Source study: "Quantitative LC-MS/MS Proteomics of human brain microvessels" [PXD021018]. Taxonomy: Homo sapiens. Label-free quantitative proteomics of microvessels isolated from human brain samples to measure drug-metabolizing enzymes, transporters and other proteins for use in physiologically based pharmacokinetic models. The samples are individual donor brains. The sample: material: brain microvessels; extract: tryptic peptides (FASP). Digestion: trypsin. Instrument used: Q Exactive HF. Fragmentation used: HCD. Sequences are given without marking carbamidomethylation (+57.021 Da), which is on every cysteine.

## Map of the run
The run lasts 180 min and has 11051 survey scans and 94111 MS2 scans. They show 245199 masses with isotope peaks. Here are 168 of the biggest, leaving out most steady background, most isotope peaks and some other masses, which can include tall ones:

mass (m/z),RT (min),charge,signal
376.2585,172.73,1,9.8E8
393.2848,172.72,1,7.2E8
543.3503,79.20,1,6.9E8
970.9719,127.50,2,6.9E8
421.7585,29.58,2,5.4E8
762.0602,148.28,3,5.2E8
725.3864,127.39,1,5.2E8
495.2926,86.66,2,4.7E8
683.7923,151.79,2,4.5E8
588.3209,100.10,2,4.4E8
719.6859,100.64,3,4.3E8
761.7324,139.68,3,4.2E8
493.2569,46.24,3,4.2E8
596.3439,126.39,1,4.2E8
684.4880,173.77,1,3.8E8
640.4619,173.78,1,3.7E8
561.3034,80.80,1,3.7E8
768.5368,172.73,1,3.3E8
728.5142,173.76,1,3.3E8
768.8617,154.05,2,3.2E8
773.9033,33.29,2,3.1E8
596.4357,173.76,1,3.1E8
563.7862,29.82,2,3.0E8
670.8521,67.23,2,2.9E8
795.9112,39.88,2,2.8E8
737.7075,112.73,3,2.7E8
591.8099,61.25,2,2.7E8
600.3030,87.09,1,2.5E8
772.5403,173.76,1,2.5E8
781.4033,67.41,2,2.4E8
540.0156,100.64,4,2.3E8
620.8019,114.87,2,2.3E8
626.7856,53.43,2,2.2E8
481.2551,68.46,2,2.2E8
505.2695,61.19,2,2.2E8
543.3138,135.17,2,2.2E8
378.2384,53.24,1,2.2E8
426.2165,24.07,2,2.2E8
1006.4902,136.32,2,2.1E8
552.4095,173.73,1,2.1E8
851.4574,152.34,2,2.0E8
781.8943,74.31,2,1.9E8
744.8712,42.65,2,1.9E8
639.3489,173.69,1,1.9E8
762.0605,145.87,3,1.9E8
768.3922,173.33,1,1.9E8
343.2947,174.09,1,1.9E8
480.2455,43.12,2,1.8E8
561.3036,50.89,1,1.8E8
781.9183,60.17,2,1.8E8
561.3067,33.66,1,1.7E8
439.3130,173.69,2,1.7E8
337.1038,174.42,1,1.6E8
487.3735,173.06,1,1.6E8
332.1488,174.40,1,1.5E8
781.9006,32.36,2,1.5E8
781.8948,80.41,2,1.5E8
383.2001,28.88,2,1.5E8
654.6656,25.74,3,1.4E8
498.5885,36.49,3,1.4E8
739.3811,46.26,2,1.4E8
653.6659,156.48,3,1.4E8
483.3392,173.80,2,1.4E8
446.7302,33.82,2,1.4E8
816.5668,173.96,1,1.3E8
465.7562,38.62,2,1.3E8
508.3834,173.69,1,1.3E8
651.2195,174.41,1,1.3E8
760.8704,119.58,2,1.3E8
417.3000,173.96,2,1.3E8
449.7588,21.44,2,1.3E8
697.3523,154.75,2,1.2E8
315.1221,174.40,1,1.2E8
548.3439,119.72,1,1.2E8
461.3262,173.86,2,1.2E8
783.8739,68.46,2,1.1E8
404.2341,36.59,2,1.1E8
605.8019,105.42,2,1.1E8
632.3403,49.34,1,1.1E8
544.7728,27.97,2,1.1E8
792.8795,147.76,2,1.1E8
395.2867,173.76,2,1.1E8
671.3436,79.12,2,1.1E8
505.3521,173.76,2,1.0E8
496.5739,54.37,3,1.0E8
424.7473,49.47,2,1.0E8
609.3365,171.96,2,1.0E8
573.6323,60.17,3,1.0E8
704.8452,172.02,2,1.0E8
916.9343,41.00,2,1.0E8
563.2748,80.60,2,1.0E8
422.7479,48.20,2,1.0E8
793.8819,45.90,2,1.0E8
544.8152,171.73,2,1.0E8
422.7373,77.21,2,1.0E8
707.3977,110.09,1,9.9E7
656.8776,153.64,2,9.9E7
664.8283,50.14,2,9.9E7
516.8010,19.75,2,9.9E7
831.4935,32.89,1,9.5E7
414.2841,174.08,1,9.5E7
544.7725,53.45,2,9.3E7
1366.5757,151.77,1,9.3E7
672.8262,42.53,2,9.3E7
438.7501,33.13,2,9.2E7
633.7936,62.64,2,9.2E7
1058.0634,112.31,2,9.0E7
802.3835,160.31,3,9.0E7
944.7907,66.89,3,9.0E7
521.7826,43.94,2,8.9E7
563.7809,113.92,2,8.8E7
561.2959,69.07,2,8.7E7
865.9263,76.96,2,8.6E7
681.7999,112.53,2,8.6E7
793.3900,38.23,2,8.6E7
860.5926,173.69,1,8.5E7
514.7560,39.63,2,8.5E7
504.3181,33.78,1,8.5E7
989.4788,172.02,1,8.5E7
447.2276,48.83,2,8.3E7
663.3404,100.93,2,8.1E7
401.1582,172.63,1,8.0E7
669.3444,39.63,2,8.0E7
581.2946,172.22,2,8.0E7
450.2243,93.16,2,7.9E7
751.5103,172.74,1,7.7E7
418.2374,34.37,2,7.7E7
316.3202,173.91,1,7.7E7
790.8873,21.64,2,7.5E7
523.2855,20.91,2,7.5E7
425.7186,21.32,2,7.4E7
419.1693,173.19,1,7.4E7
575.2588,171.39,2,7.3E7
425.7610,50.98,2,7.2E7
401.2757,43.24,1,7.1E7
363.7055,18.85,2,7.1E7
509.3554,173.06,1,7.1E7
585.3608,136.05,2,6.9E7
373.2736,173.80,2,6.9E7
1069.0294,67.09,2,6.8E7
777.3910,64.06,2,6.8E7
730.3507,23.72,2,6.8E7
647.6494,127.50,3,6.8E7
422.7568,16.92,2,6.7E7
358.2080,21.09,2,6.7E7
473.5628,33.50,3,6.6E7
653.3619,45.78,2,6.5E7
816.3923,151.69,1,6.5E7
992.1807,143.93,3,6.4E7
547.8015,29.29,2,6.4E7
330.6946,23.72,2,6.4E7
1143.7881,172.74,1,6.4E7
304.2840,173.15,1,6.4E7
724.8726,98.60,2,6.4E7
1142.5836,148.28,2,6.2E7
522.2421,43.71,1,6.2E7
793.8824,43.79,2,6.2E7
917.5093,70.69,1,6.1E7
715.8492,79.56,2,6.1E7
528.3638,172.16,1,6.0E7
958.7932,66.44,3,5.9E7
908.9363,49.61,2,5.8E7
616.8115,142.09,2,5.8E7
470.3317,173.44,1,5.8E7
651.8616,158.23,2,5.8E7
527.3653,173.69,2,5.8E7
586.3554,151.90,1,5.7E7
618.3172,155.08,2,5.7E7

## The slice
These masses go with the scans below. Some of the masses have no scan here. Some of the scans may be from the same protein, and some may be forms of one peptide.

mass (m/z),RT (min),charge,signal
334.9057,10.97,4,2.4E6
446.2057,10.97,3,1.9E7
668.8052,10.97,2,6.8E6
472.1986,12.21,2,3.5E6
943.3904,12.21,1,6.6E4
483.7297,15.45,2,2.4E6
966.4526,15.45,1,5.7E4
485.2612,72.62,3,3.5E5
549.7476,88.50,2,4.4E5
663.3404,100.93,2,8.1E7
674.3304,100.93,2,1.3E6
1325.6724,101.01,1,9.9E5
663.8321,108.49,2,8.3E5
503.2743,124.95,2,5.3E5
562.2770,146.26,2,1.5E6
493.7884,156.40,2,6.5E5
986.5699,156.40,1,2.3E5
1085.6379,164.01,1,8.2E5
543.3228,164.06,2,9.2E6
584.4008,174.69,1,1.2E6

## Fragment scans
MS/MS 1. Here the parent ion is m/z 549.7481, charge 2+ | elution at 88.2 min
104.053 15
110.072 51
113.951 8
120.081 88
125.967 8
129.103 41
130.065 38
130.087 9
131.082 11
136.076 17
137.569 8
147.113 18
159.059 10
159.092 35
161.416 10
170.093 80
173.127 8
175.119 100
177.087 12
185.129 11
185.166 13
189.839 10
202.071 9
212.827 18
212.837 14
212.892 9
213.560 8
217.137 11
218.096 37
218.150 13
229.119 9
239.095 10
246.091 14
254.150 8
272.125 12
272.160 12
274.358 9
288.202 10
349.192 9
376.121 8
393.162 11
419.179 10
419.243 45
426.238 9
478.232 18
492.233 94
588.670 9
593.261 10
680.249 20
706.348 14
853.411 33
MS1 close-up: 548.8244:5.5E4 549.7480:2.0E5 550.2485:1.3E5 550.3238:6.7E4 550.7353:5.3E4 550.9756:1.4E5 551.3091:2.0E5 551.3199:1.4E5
Matched peaks: y1 +K 147.113, y2 +A 218.150, y3 +M 349.192, y4 +E 478.232, y5 +D 593.261, y6 +L 706.348, y7 +F 853.411, b2 +NM 246.091, b3 +F 393.162, y1-H2O 129.103, y1-NH3 130.087, a2 218.096, int. DEM 376.121, Imm-M 104.053, Imm-F 120.081
Match: NMFLDEMAK (confidence 0.90)
Protein: Nck-associated protein 1 (NCKAP1, Q9Y2A7)

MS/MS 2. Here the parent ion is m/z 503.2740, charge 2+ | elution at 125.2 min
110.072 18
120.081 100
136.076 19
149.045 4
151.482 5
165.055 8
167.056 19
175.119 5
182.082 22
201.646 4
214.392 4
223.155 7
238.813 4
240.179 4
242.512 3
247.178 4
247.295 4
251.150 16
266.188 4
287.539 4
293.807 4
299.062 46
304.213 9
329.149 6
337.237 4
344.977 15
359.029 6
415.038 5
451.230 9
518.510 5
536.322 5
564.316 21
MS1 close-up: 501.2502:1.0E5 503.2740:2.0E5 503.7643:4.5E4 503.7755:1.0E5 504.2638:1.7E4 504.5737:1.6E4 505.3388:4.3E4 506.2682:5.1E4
Matched peaks: y1 +Y 182.082, y2 +F 329.149, b2 +HI 251.150, b4 +AE 451.230, b5 +L 564.316, a2 223.155, a5 536.322, Imm-H 110.072, Imm-F 120.081, Imm-Y 136.076
Match: HIAELIFY (confidence 0.98)
Protein: Nck-associated protein 1 (NCKAP1, Q9Y2A7)

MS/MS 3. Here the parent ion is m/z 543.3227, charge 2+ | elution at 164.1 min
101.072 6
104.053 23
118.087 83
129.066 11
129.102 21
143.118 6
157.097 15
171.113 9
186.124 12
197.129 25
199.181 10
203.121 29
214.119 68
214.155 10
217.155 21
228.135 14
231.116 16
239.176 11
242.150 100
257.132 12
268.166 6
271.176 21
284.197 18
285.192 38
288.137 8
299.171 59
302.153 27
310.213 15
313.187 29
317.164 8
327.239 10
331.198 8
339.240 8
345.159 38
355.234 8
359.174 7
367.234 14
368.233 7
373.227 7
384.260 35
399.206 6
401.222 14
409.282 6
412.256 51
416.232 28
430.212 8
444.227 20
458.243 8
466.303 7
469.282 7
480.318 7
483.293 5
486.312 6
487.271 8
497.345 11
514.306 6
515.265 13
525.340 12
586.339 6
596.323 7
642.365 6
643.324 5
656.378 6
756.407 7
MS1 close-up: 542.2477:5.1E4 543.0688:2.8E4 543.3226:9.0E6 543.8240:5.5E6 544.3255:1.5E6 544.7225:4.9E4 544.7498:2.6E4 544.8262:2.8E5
Matched peaks: y1 +V 118.087, y2 +V 217.155, y4 +GG 331.198, b2 +GA 129.066, b3 +I 242.150, b4 +I 355.234, b5 +G 412.256, b6 +L 525.340, b7 +M 656.378, y4-H2O 313.187, a2 101.072, a3 214.155, a4 327.239, a5 384.260, a6 497.345, int. VGG 214.119, int. IIG 284.197, int. MVG 288.137, int. GLM 302.153, int. MVGG 345.159, int. GLMV 401.222, Imm-M 104.053
Match: GAIIGLMVGGVV (confidence 0.99)
Protein: Amyloid-beta precursor protein (APP, P05067)

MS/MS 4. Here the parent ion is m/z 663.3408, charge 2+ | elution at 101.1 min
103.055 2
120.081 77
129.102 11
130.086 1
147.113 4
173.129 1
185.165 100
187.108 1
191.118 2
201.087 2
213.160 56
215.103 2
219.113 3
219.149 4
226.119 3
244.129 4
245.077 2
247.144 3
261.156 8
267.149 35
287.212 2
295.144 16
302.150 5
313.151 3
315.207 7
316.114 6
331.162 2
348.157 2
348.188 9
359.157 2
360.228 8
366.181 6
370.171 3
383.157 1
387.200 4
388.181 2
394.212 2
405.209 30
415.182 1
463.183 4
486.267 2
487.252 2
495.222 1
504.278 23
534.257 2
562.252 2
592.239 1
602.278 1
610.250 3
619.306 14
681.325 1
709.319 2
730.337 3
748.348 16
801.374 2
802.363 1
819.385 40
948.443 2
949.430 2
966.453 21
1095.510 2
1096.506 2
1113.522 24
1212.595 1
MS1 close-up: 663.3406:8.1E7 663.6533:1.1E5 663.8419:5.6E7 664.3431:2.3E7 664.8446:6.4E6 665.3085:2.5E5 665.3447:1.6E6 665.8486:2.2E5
Matched peaks: y1 +K 147.113, y2 +N 261.156, y3 +S 348.188, y4 +G 405.209, y5 +V 504.278, y6 +D 619.306, y7 +E 748.348, y8 +A 819.385, y9 +F 966.453, y10 +F 1113.522, y11 +V 1212.595, b2 +LV 213.160, b3 +F 360.228, y1-H2O 129.102, y1-NH3 130.086, y2-NH3 244.129, y3-NH3 331.162, y4-H2O 387.200, y4-NH3 388.181, y5-H2O 486.267, y5-NH3 487.252, y6-NH3 602.278, y7-H2O 730.337, y8-H2O 801.374, y8-NH3 802.363, y9-H2O 948.443, y9-NH3 949.430, y10-H2O 1095.510, a2 185.165, int. DV-CO 187.108, int. FA-CO 191.118, int. AE 201.087, int. DV 215.103, int. FA 219.113, int. VF-CO 219.149, int. ED 245.077, int. VF 247.144, int. FF-CO 267.149, int. FF 295.144, int. AED 316.114, int. FAE 348.157, int. DVGS 359.157, int. FFA 366.181, int. VFF 394.212, int. AEDV 415.182, int. FAED 463.183, int. FFAE 495.222, Imm-F 120.081, y10-H2O isotope 1096.506
Match: LVFFAEDVGSNK (confidence 0.99)
Protein: Amyloid-beta precursor protein (APP, P05067)

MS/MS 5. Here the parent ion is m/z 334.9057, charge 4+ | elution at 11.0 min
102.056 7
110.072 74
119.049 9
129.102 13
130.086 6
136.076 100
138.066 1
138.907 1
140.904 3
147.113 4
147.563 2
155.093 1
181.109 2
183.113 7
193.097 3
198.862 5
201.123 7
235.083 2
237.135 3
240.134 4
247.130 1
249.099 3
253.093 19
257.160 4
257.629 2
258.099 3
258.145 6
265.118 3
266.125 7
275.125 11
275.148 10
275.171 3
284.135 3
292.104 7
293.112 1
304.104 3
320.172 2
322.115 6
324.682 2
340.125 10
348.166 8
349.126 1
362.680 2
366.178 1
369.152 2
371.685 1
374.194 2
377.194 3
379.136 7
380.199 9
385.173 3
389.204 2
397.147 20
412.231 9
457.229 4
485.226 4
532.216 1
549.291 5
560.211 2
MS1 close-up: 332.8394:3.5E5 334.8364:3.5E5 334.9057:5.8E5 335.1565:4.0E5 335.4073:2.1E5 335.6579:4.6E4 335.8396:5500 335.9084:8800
Matched peaks: y1 +K 147.113, y2 +Q 275.171, y3 +H 412.231, y4 +H 549.291, y4^2 275.148, y5^2 +V 324.682, y6^2 +E 389.204, b2 +HD 253.093, b3 +S 340.125, b4 +G 397.147, b5 +Y 560.211, y1-H2O 129.102, y1-NH3 130.086, y2-H2O 257.160, y2-NH3 258.145, y6-H2O^2 380.199, b2-H2O 235.083, b3-H2O 322.115, b4-H2O 379.136, a4 369.152, a5 532.216, int. VH 237.135, int. HH-CO 247.130, int. YE-CO 265.118, int. HQ 266.125, int. HH 275.125, int. YE 293.112, int. EVH-H2O 348.166, int. EVH 366.178, int. VHH 374.194, Imm-E 102.056, Imm-H 110.072, Imm-Y 136.076
Match: HDSGYEVHHQK (confidence 0.99)
Protein: Amyloid-beta precursor protein (APP, P05067)

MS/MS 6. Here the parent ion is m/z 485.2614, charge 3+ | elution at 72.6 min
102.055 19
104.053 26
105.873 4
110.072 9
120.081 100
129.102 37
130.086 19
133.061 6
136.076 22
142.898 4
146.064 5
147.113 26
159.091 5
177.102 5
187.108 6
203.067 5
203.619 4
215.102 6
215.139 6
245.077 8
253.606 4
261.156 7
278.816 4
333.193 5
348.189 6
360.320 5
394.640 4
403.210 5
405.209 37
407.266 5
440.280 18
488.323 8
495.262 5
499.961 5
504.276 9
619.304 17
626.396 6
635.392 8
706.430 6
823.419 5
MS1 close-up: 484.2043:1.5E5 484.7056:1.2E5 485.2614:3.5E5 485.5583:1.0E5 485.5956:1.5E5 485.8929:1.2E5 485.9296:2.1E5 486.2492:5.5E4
Against scan 4, the neutral mass is about 128.10 Da heavier. Shared peaks include scan 4's y1, y2, y3, y4, y5 and y6. Shifted by that mass: scan 4's b3 to 488.323 (b4 here).
Matched peaks: y1 +K 147.113, y2 +N 261.156, y3 +S 348.189, y4 +G 405.209, y5 +V 504.276, y6 +D 619.304, b4 488.323, b5 +F 635.392, b6 +A 706.430, y1-H2O 129.102, y1-NH3 130.086, int. DV-CO 187.108, int. DV 215.102, int. ED 245.077, Imm-E 102.055, Imm-F 120.081
Match: KLVFFAEDVGSNK (confidence 0.99)
Protein: Amyloid-beta precursor protein (APP, P05067)

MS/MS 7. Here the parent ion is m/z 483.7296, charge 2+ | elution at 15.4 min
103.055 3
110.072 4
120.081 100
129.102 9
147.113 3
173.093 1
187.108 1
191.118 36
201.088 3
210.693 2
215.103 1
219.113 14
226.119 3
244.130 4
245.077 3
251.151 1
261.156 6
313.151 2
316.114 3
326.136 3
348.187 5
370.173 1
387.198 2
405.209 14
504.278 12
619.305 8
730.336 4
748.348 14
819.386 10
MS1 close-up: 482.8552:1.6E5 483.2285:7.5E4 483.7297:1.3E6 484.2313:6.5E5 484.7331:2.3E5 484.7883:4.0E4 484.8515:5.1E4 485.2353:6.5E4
Against scan 4, the neutral mass is about 359.22 Da lighter. The peaks in common include scan 4's y1, y2, y3, y4, y5, y6, y7 and y8.
Matched peaks: y1 +K 147.113, y2 +N 261.156, y3 +S 348.187, y4 +G 405.209, y5 +V 504.278, y6 +D 619.305, y7 +E 748.348, y8 +A 819.386, b2 +FA 219.113, y1-H2O 129.102, y2-NH3 244.130, y4-H2O 387.198, y7-H2O 730.336, a2 191.118, int. AE-CO 173.093, int. DV-CO 187.108, int. AE 201.088, int. DV 215.103, int. ED 245.077, int. AED 316.114, Imm-F 120.081
Match: FAEDVGSNK (confidence 0.99)
Protein: Amyloid-beta precursor protein (APP, P05067)

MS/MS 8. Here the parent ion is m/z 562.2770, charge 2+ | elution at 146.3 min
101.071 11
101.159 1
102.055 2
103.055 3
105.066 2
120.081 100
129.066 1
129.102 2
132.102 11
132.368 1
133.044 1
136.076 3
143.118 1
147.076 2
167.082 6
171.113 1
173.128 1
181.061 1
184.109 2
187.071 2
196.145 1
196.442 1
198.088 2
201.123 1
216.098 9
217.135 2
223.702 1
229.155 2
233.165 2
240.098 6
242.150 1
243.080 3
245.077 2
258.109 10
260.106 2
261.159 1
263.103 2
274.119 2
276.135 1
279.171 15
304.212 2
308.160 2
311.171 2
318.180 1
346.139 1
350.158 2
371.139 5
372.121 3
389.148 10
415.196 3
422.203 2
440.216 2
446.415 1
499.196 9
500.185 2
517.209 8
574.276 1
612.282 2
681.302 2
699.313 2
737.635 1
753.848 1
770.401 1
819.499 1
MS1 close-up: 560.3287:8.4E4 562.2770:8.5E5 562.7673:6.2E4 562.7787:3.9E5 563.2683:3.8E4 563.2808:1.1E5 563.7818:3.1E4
Matched peaks: y1 +L 132.102, y2 +F 279.171, b2 +QM 260.106, b3 +E 389.148, b4 +Q 517.209, y2-H2O 261.159, b2-NH3 243.080, b3-H2O 371.139, b3-NH3 372.121, b4-H2O 499.196, b4-NH3 500.185, b5-H2O 612.282, b6-H2O 699.313, a1 101.071, int. IS-CO 173.128, int. SQ-H2O 198.088, int. IS 201.123, int. SQ 216.098, int. EQ-H2O 240.098, int. QI 242.150, int. EQ 258.109, int. QF 276.135, Imm-E 102.055, Imm-F 120.081
Match: QMEQISQFL (confidence 0.99)
Protein: Transgelin-3 (TAGLN3, Q9UI15) (or a close relative)

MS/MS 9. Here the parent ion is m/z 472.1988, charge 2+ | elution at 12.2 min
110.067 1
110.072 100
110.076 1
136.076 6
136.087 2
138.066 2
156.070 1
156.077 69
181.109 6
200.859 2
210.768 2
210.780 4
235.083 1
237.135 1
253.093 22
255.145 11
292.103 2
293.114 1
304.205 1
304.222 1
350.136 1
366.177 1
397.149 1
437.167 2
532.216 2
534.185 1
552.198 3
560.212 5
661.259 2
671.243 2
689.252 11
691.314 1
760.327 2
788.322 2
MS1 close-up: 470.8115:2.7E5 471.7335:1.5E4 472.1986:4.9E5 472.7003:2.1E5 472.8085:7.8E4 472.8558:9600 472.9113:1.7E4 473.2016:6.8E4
Relative to scan 5, this peptide measures about 393.21 Da lighter. Shared peaks include scan 5's b2, b4 and b5. Shifted by that mass: scan 5's y4 to 156.077 (y1 here).
Matched peaks: y1 +H 156.077, y2 +V 255.145, b2 +HD 253.093, b4 +SG 397.149, b5 +Y 560.212, b6 +E 689.252, b7 +V 788.322, y1-H2O 138.066, y2-H2O 237.135, y3-H2O 366.177, b2-H2O 235.083, b6-H2O 671.243, a5 532.216, a6 661.259, a7 760.327, int. YE 293.114, int. GYE 350.136, int. SGYE 437.167, Imm-H 110.072, Imm-Y 136.076
Match: HDSGYEVH (confidence 0.99)
Protein: Amyloid-beta precursor protein (APP, P05067)

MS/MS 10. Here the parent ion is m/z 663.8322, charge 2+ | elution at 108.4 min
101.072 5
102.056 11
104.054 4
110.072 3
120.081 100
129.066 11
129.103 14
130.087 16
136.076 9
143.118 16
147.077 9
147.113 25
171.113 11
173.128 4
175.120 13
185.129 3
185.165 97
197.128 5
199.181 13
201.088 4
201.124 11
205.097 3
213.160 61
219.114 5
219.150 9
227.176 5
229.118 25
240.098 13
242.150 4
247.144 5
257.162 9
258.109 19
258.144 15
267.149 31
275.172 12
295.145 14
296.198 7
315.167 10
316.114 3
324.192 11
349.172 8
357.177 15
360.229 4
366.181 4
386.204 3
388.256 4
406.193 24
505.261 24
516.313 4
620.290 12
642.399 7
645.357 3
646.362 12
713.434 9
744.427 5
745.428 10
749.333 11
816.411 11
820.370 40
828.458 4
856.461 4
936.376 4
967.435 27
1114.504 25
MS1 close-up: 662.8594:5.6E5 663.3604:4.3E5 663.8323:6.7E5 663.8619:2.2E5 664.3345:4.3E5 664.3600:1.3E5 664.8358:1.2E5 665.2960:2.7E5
Against scan 4, the neutral mass is about 0.98 Da heavier. Shared peaks include that scan's b2, b3 and y1. Moved by the same mass: scan 4's y3 to 349.172, y4 to 406.193, y5 to 505.261, y6 to 620.290, y7 to 749.333.
Matched peaks: y1 +K 147.113, y3 +SN[Deamidated] 349.172, y4 +G 406.193, y5 +V 505.261, y6 +D 620.290, y7 +E 749.333, y8 +A 820.370, y9 +F 967.435, y10 +F 1114.504, b2 +LV 213.160, b3 +F 360.229, y1-H2O 129.103, y1-NH3 130.087, a2 185.165, int. AE 201.088, int. FA 219.114, int. VF-CO 219.150, int. VF 247.144, int. FF-CO 267.149, int. FF 295.145, int. AED 316.114, int. FFA 366.181, Imm-E 102.056, Imm-F 120.081
Match: LVFFAEDVGSN[Deamidated]K (confidence 0.98)
Protein: Amyloid-beta precursor protein (APP, P05067)

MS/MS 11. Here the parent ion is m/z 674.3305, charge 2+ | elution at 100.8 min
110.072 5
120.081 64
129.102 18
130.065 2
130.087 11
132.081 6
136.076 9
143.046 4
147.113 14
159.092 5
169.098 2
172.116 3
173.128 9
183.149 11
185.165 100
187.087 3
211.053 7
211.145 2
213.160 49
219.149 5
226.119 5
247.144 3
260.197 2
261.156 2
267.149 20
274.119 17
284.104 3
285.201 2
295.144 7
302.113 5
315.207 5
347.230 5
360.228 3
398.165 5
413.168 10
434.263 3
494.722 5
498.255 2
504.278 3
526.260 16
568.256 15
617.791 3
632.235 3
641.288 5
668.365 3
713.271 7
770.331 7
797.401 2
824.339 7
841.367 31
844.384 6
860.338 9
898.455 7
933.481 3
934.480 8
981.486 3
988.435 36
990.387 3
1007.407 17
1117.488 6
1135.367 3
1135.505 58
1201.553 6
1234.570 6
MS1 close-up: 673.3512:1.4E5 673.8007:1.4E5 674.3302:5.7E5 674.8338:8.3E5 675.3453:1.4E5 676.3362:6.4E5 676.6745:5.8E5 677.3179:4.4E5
Compared with scan 4, the neutral mass is about 21.98 Da heavier. Recurring here: scan 4's b2, b3, y1, y2 and y5. Moved by the same mass: that scan's y6 to 641.288, y7 to 770.331, y8 to 841.367, y9 to 988.435, y10 to 1135.505.
Matched peaks: y1 +K 147.113, y2 +N 261.156, y5 +VGS 504.278, y6 +D[Cation:Na] 641.288, y7 +E 770.331, y8 +A 841.367, y9 +F 988.435, y9^2 494.722, y10 +F 1135.505, y10^2 568.256, y11 +V 1234.570, y11^2 617.791, b2 +LV 213.160, b3 +F 360.228, b7 844.384, b11 1201.553, y1-H2O 129.102, y1-NH3 130.087, y8-NH3 824.339, y10-H2O 1117.488, a2 185.165, int. VF-CO 219.149, int. VF 247.144, int. FF-CO 267.149, int. FF 295.144, Imm-F 120.081
Match: LVFFAEDVGSNK with a sodium ion in place of a proton (+21.982 Da); the site is not settled (confidence 0.90)
Protein: Amyloid-beta precursor protein (APP, P05067)

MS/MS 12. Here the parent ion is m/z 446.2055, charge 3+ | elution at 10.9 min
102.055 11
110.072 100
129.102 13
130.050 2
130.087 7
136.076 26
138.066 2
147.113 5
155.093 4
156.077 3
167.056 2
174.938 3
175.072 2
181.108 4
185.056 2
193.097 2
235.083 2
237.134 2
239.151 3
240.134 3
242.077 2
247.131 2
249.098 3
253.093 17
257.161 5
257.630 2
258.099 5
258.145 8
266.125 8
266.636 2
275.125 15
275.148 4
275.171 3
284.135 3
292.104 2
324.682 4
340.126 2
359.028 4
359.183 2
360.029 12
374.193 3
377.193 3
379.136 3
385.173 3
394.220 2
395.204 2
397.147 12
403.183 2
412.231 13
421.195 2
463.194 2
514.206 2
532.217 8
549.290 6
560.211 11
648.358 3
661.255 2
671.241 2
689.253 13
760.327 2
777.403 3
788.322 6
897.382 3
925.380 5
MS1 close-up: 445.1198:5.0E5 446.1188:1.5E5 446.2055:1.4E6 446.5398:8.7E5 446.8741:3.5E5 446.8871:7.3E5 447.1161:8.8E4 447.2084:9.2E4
Same neutral mass as scan 5, in a different charge state and at about the same time. The peaks in common include that scan's b4, b5, y1, y2, y3, y4, y4^2 and y5^2.
Matched peaks: y1 +K 147.113, y2 +Q 275.171, y3 +H 412.231, y4 +H 549.290, y4^2 275.148, y5 +V 648.358, y5^2 324.682, y6 +E 777.403, b2 +HD 253.093, b3 +S 340.126, b4 +G 397.147, b5 +Y 560.211, b6 +E 689.253, b7 +V 788.322, b8 +H 925.380, b8^2 463.194, y1-H2O 129.102, y1-NH3 130.087, y2-H2O 257.161, y2-NH3 258.145, y3-H2O 394.220, y3-NH3 395.204, y4-NH3^2 266.636, b2-H2O 235.083, b4-H2O 379.136, b6-H2O 671.241, a5 532.217, a6 661.255, a7 760.327, a8 897.382, int. VH 237.134, int. HH-CO 247.131, int. HQ 266.125, int. HH 275.125, int. VHH 374.193, int. HHQ 403.183, Imm-E 102.055, Imm-H 110.072, Imm-Y 136.076
Match: HDSGYEVHHQK (confidence 0.99)
Protein: Amyloid-beta precursor protein (APP, P05067)

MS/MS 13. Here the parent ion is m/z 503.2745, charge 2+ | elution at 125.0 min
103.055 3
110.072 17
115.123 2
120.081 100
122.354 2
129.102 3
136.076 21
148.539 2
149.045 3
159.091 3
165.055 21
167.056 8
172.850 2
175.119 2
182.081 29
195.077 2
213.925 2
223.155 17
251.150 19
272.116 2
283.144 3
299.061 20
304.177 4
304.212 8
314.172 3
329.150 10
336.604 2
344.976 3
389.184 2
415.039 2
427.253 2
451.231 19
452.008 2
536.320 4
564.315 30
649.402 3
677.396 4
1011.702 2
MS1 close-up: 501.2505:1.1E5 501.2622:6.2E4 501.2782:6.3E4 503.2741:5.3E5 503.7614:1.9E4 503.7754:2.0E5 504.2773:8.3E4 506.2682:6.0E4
The same precursor as scan 2 and at about the same time. Recurring here: scan 2's b2, b4, b5, y1 and y2.
Matched peaks: y1 +Y 182.081, y2 +F 329.150, b2 +HI 251.150, b4 +AE 451.231, b5 +L 564.315, b6 +I 677.396, b3-H2O 304.177, a2 223.155, a5 536.320, a6 649.402, int. IAE 314.172, int. IAEL 427.253, Imm-H 110.072, Imm-F 120.081, Imm-Y 136.076
Match: HIAELIFY (confidence 0.98)
Protein: Nck-associated protein 1 (NCKAP1, Q9Y2A7)

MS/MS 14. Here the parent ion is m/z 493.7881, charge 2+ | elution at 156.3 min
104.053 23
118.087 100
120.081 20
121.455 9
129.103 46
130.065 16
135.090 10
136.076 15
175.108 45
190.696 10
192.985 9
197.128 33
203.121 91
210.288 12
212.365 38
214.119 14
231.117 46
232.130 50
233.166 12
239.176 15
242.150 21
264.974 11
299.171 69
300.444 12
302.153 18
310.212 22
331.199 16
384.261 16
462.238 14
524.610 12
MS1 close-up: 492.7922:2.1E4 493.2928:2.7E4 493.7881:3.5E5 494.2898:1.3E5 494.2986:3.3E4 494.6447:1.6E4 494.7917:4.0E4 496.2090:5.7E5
Compared with scan 3, the neutral mass is about 99.07 Da lighter. Recurring here: that scan's b3 and y1. Moved by the same mass: that scan's y4 to 232.130 (y3 here).
Matched peaks: y1 +V 118.087, y2 +G 175.108, y3 +G 232.130, y4 +V 331.199, y5 +M 462.238, b3 +GAI 242.150, y3-H2O 214.119, int. GLM 302.153, Imm-M 104.053
Match: GAIIGLMVGGV (confidence 0.99)
Protein: Amyloid-beta precursor protein (APP, P05067)

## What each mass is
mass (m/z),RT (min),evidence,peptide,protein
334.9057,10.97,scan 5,HDSGYEVHHQK,APP
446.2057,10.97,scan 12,HDSGYEVHHQK,APP
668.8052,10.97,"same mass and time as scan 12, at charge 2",HDSGYEVHHQK,APP
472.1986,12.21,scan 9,HDSGYEVH,APP
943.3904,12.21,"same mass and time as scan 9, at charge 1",HDSGYEVH,APP
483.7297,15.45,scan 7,FAEDVGSNK,APP
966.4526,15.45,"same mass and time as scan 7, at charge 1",FAEDVGSNK,APP
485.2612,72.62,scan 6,KLVFFAEDVGSNK,APP
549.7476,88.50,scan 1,NMFLDEMAK,NCKAP1
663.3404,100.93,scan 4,LVFFAEDVGSNK,APP
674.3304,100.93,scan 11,"LVFFAEDVGSNK and a sodium ion in place of a proton (+21.982 Da), position not fixed by the fragments",APP
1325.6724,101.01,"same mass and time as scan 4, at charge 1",LVFFAEDVGSNK,APP
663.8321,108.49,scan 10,LVFFAEDVGSN[Deamidated]K,APP
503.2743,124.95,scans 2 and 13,HIAELIFY,NCKAP1
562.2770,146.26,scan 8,QMEQISQFL,TAGLN3 (or a close relative)
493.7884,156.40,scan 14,GAIIGLMVGGV,APP
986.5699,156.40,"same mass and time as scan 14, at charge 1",GAIIGLMVGGV,APP
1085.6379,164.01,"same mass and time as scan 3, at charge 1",GAIIGLMVGGVV,APP
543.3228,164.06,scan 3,GAIIGLMVGGVV,APP
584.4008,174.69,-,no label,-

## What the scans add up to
- Scans 1, 2 and 13: 2 peptides of Nck-associated protein 1 (NCKAP1, Q9Y2A7). These scans cover residues 404-411 and 600-608 of its 1128 residues.
- Scans 3, 4, 5, 6, 7, 9, 10, 11, 12 and 14: 7 peptides of Amyloid-beta precursor protein (APP, P05067). These scans cover residues 677-711 of its 770 residues.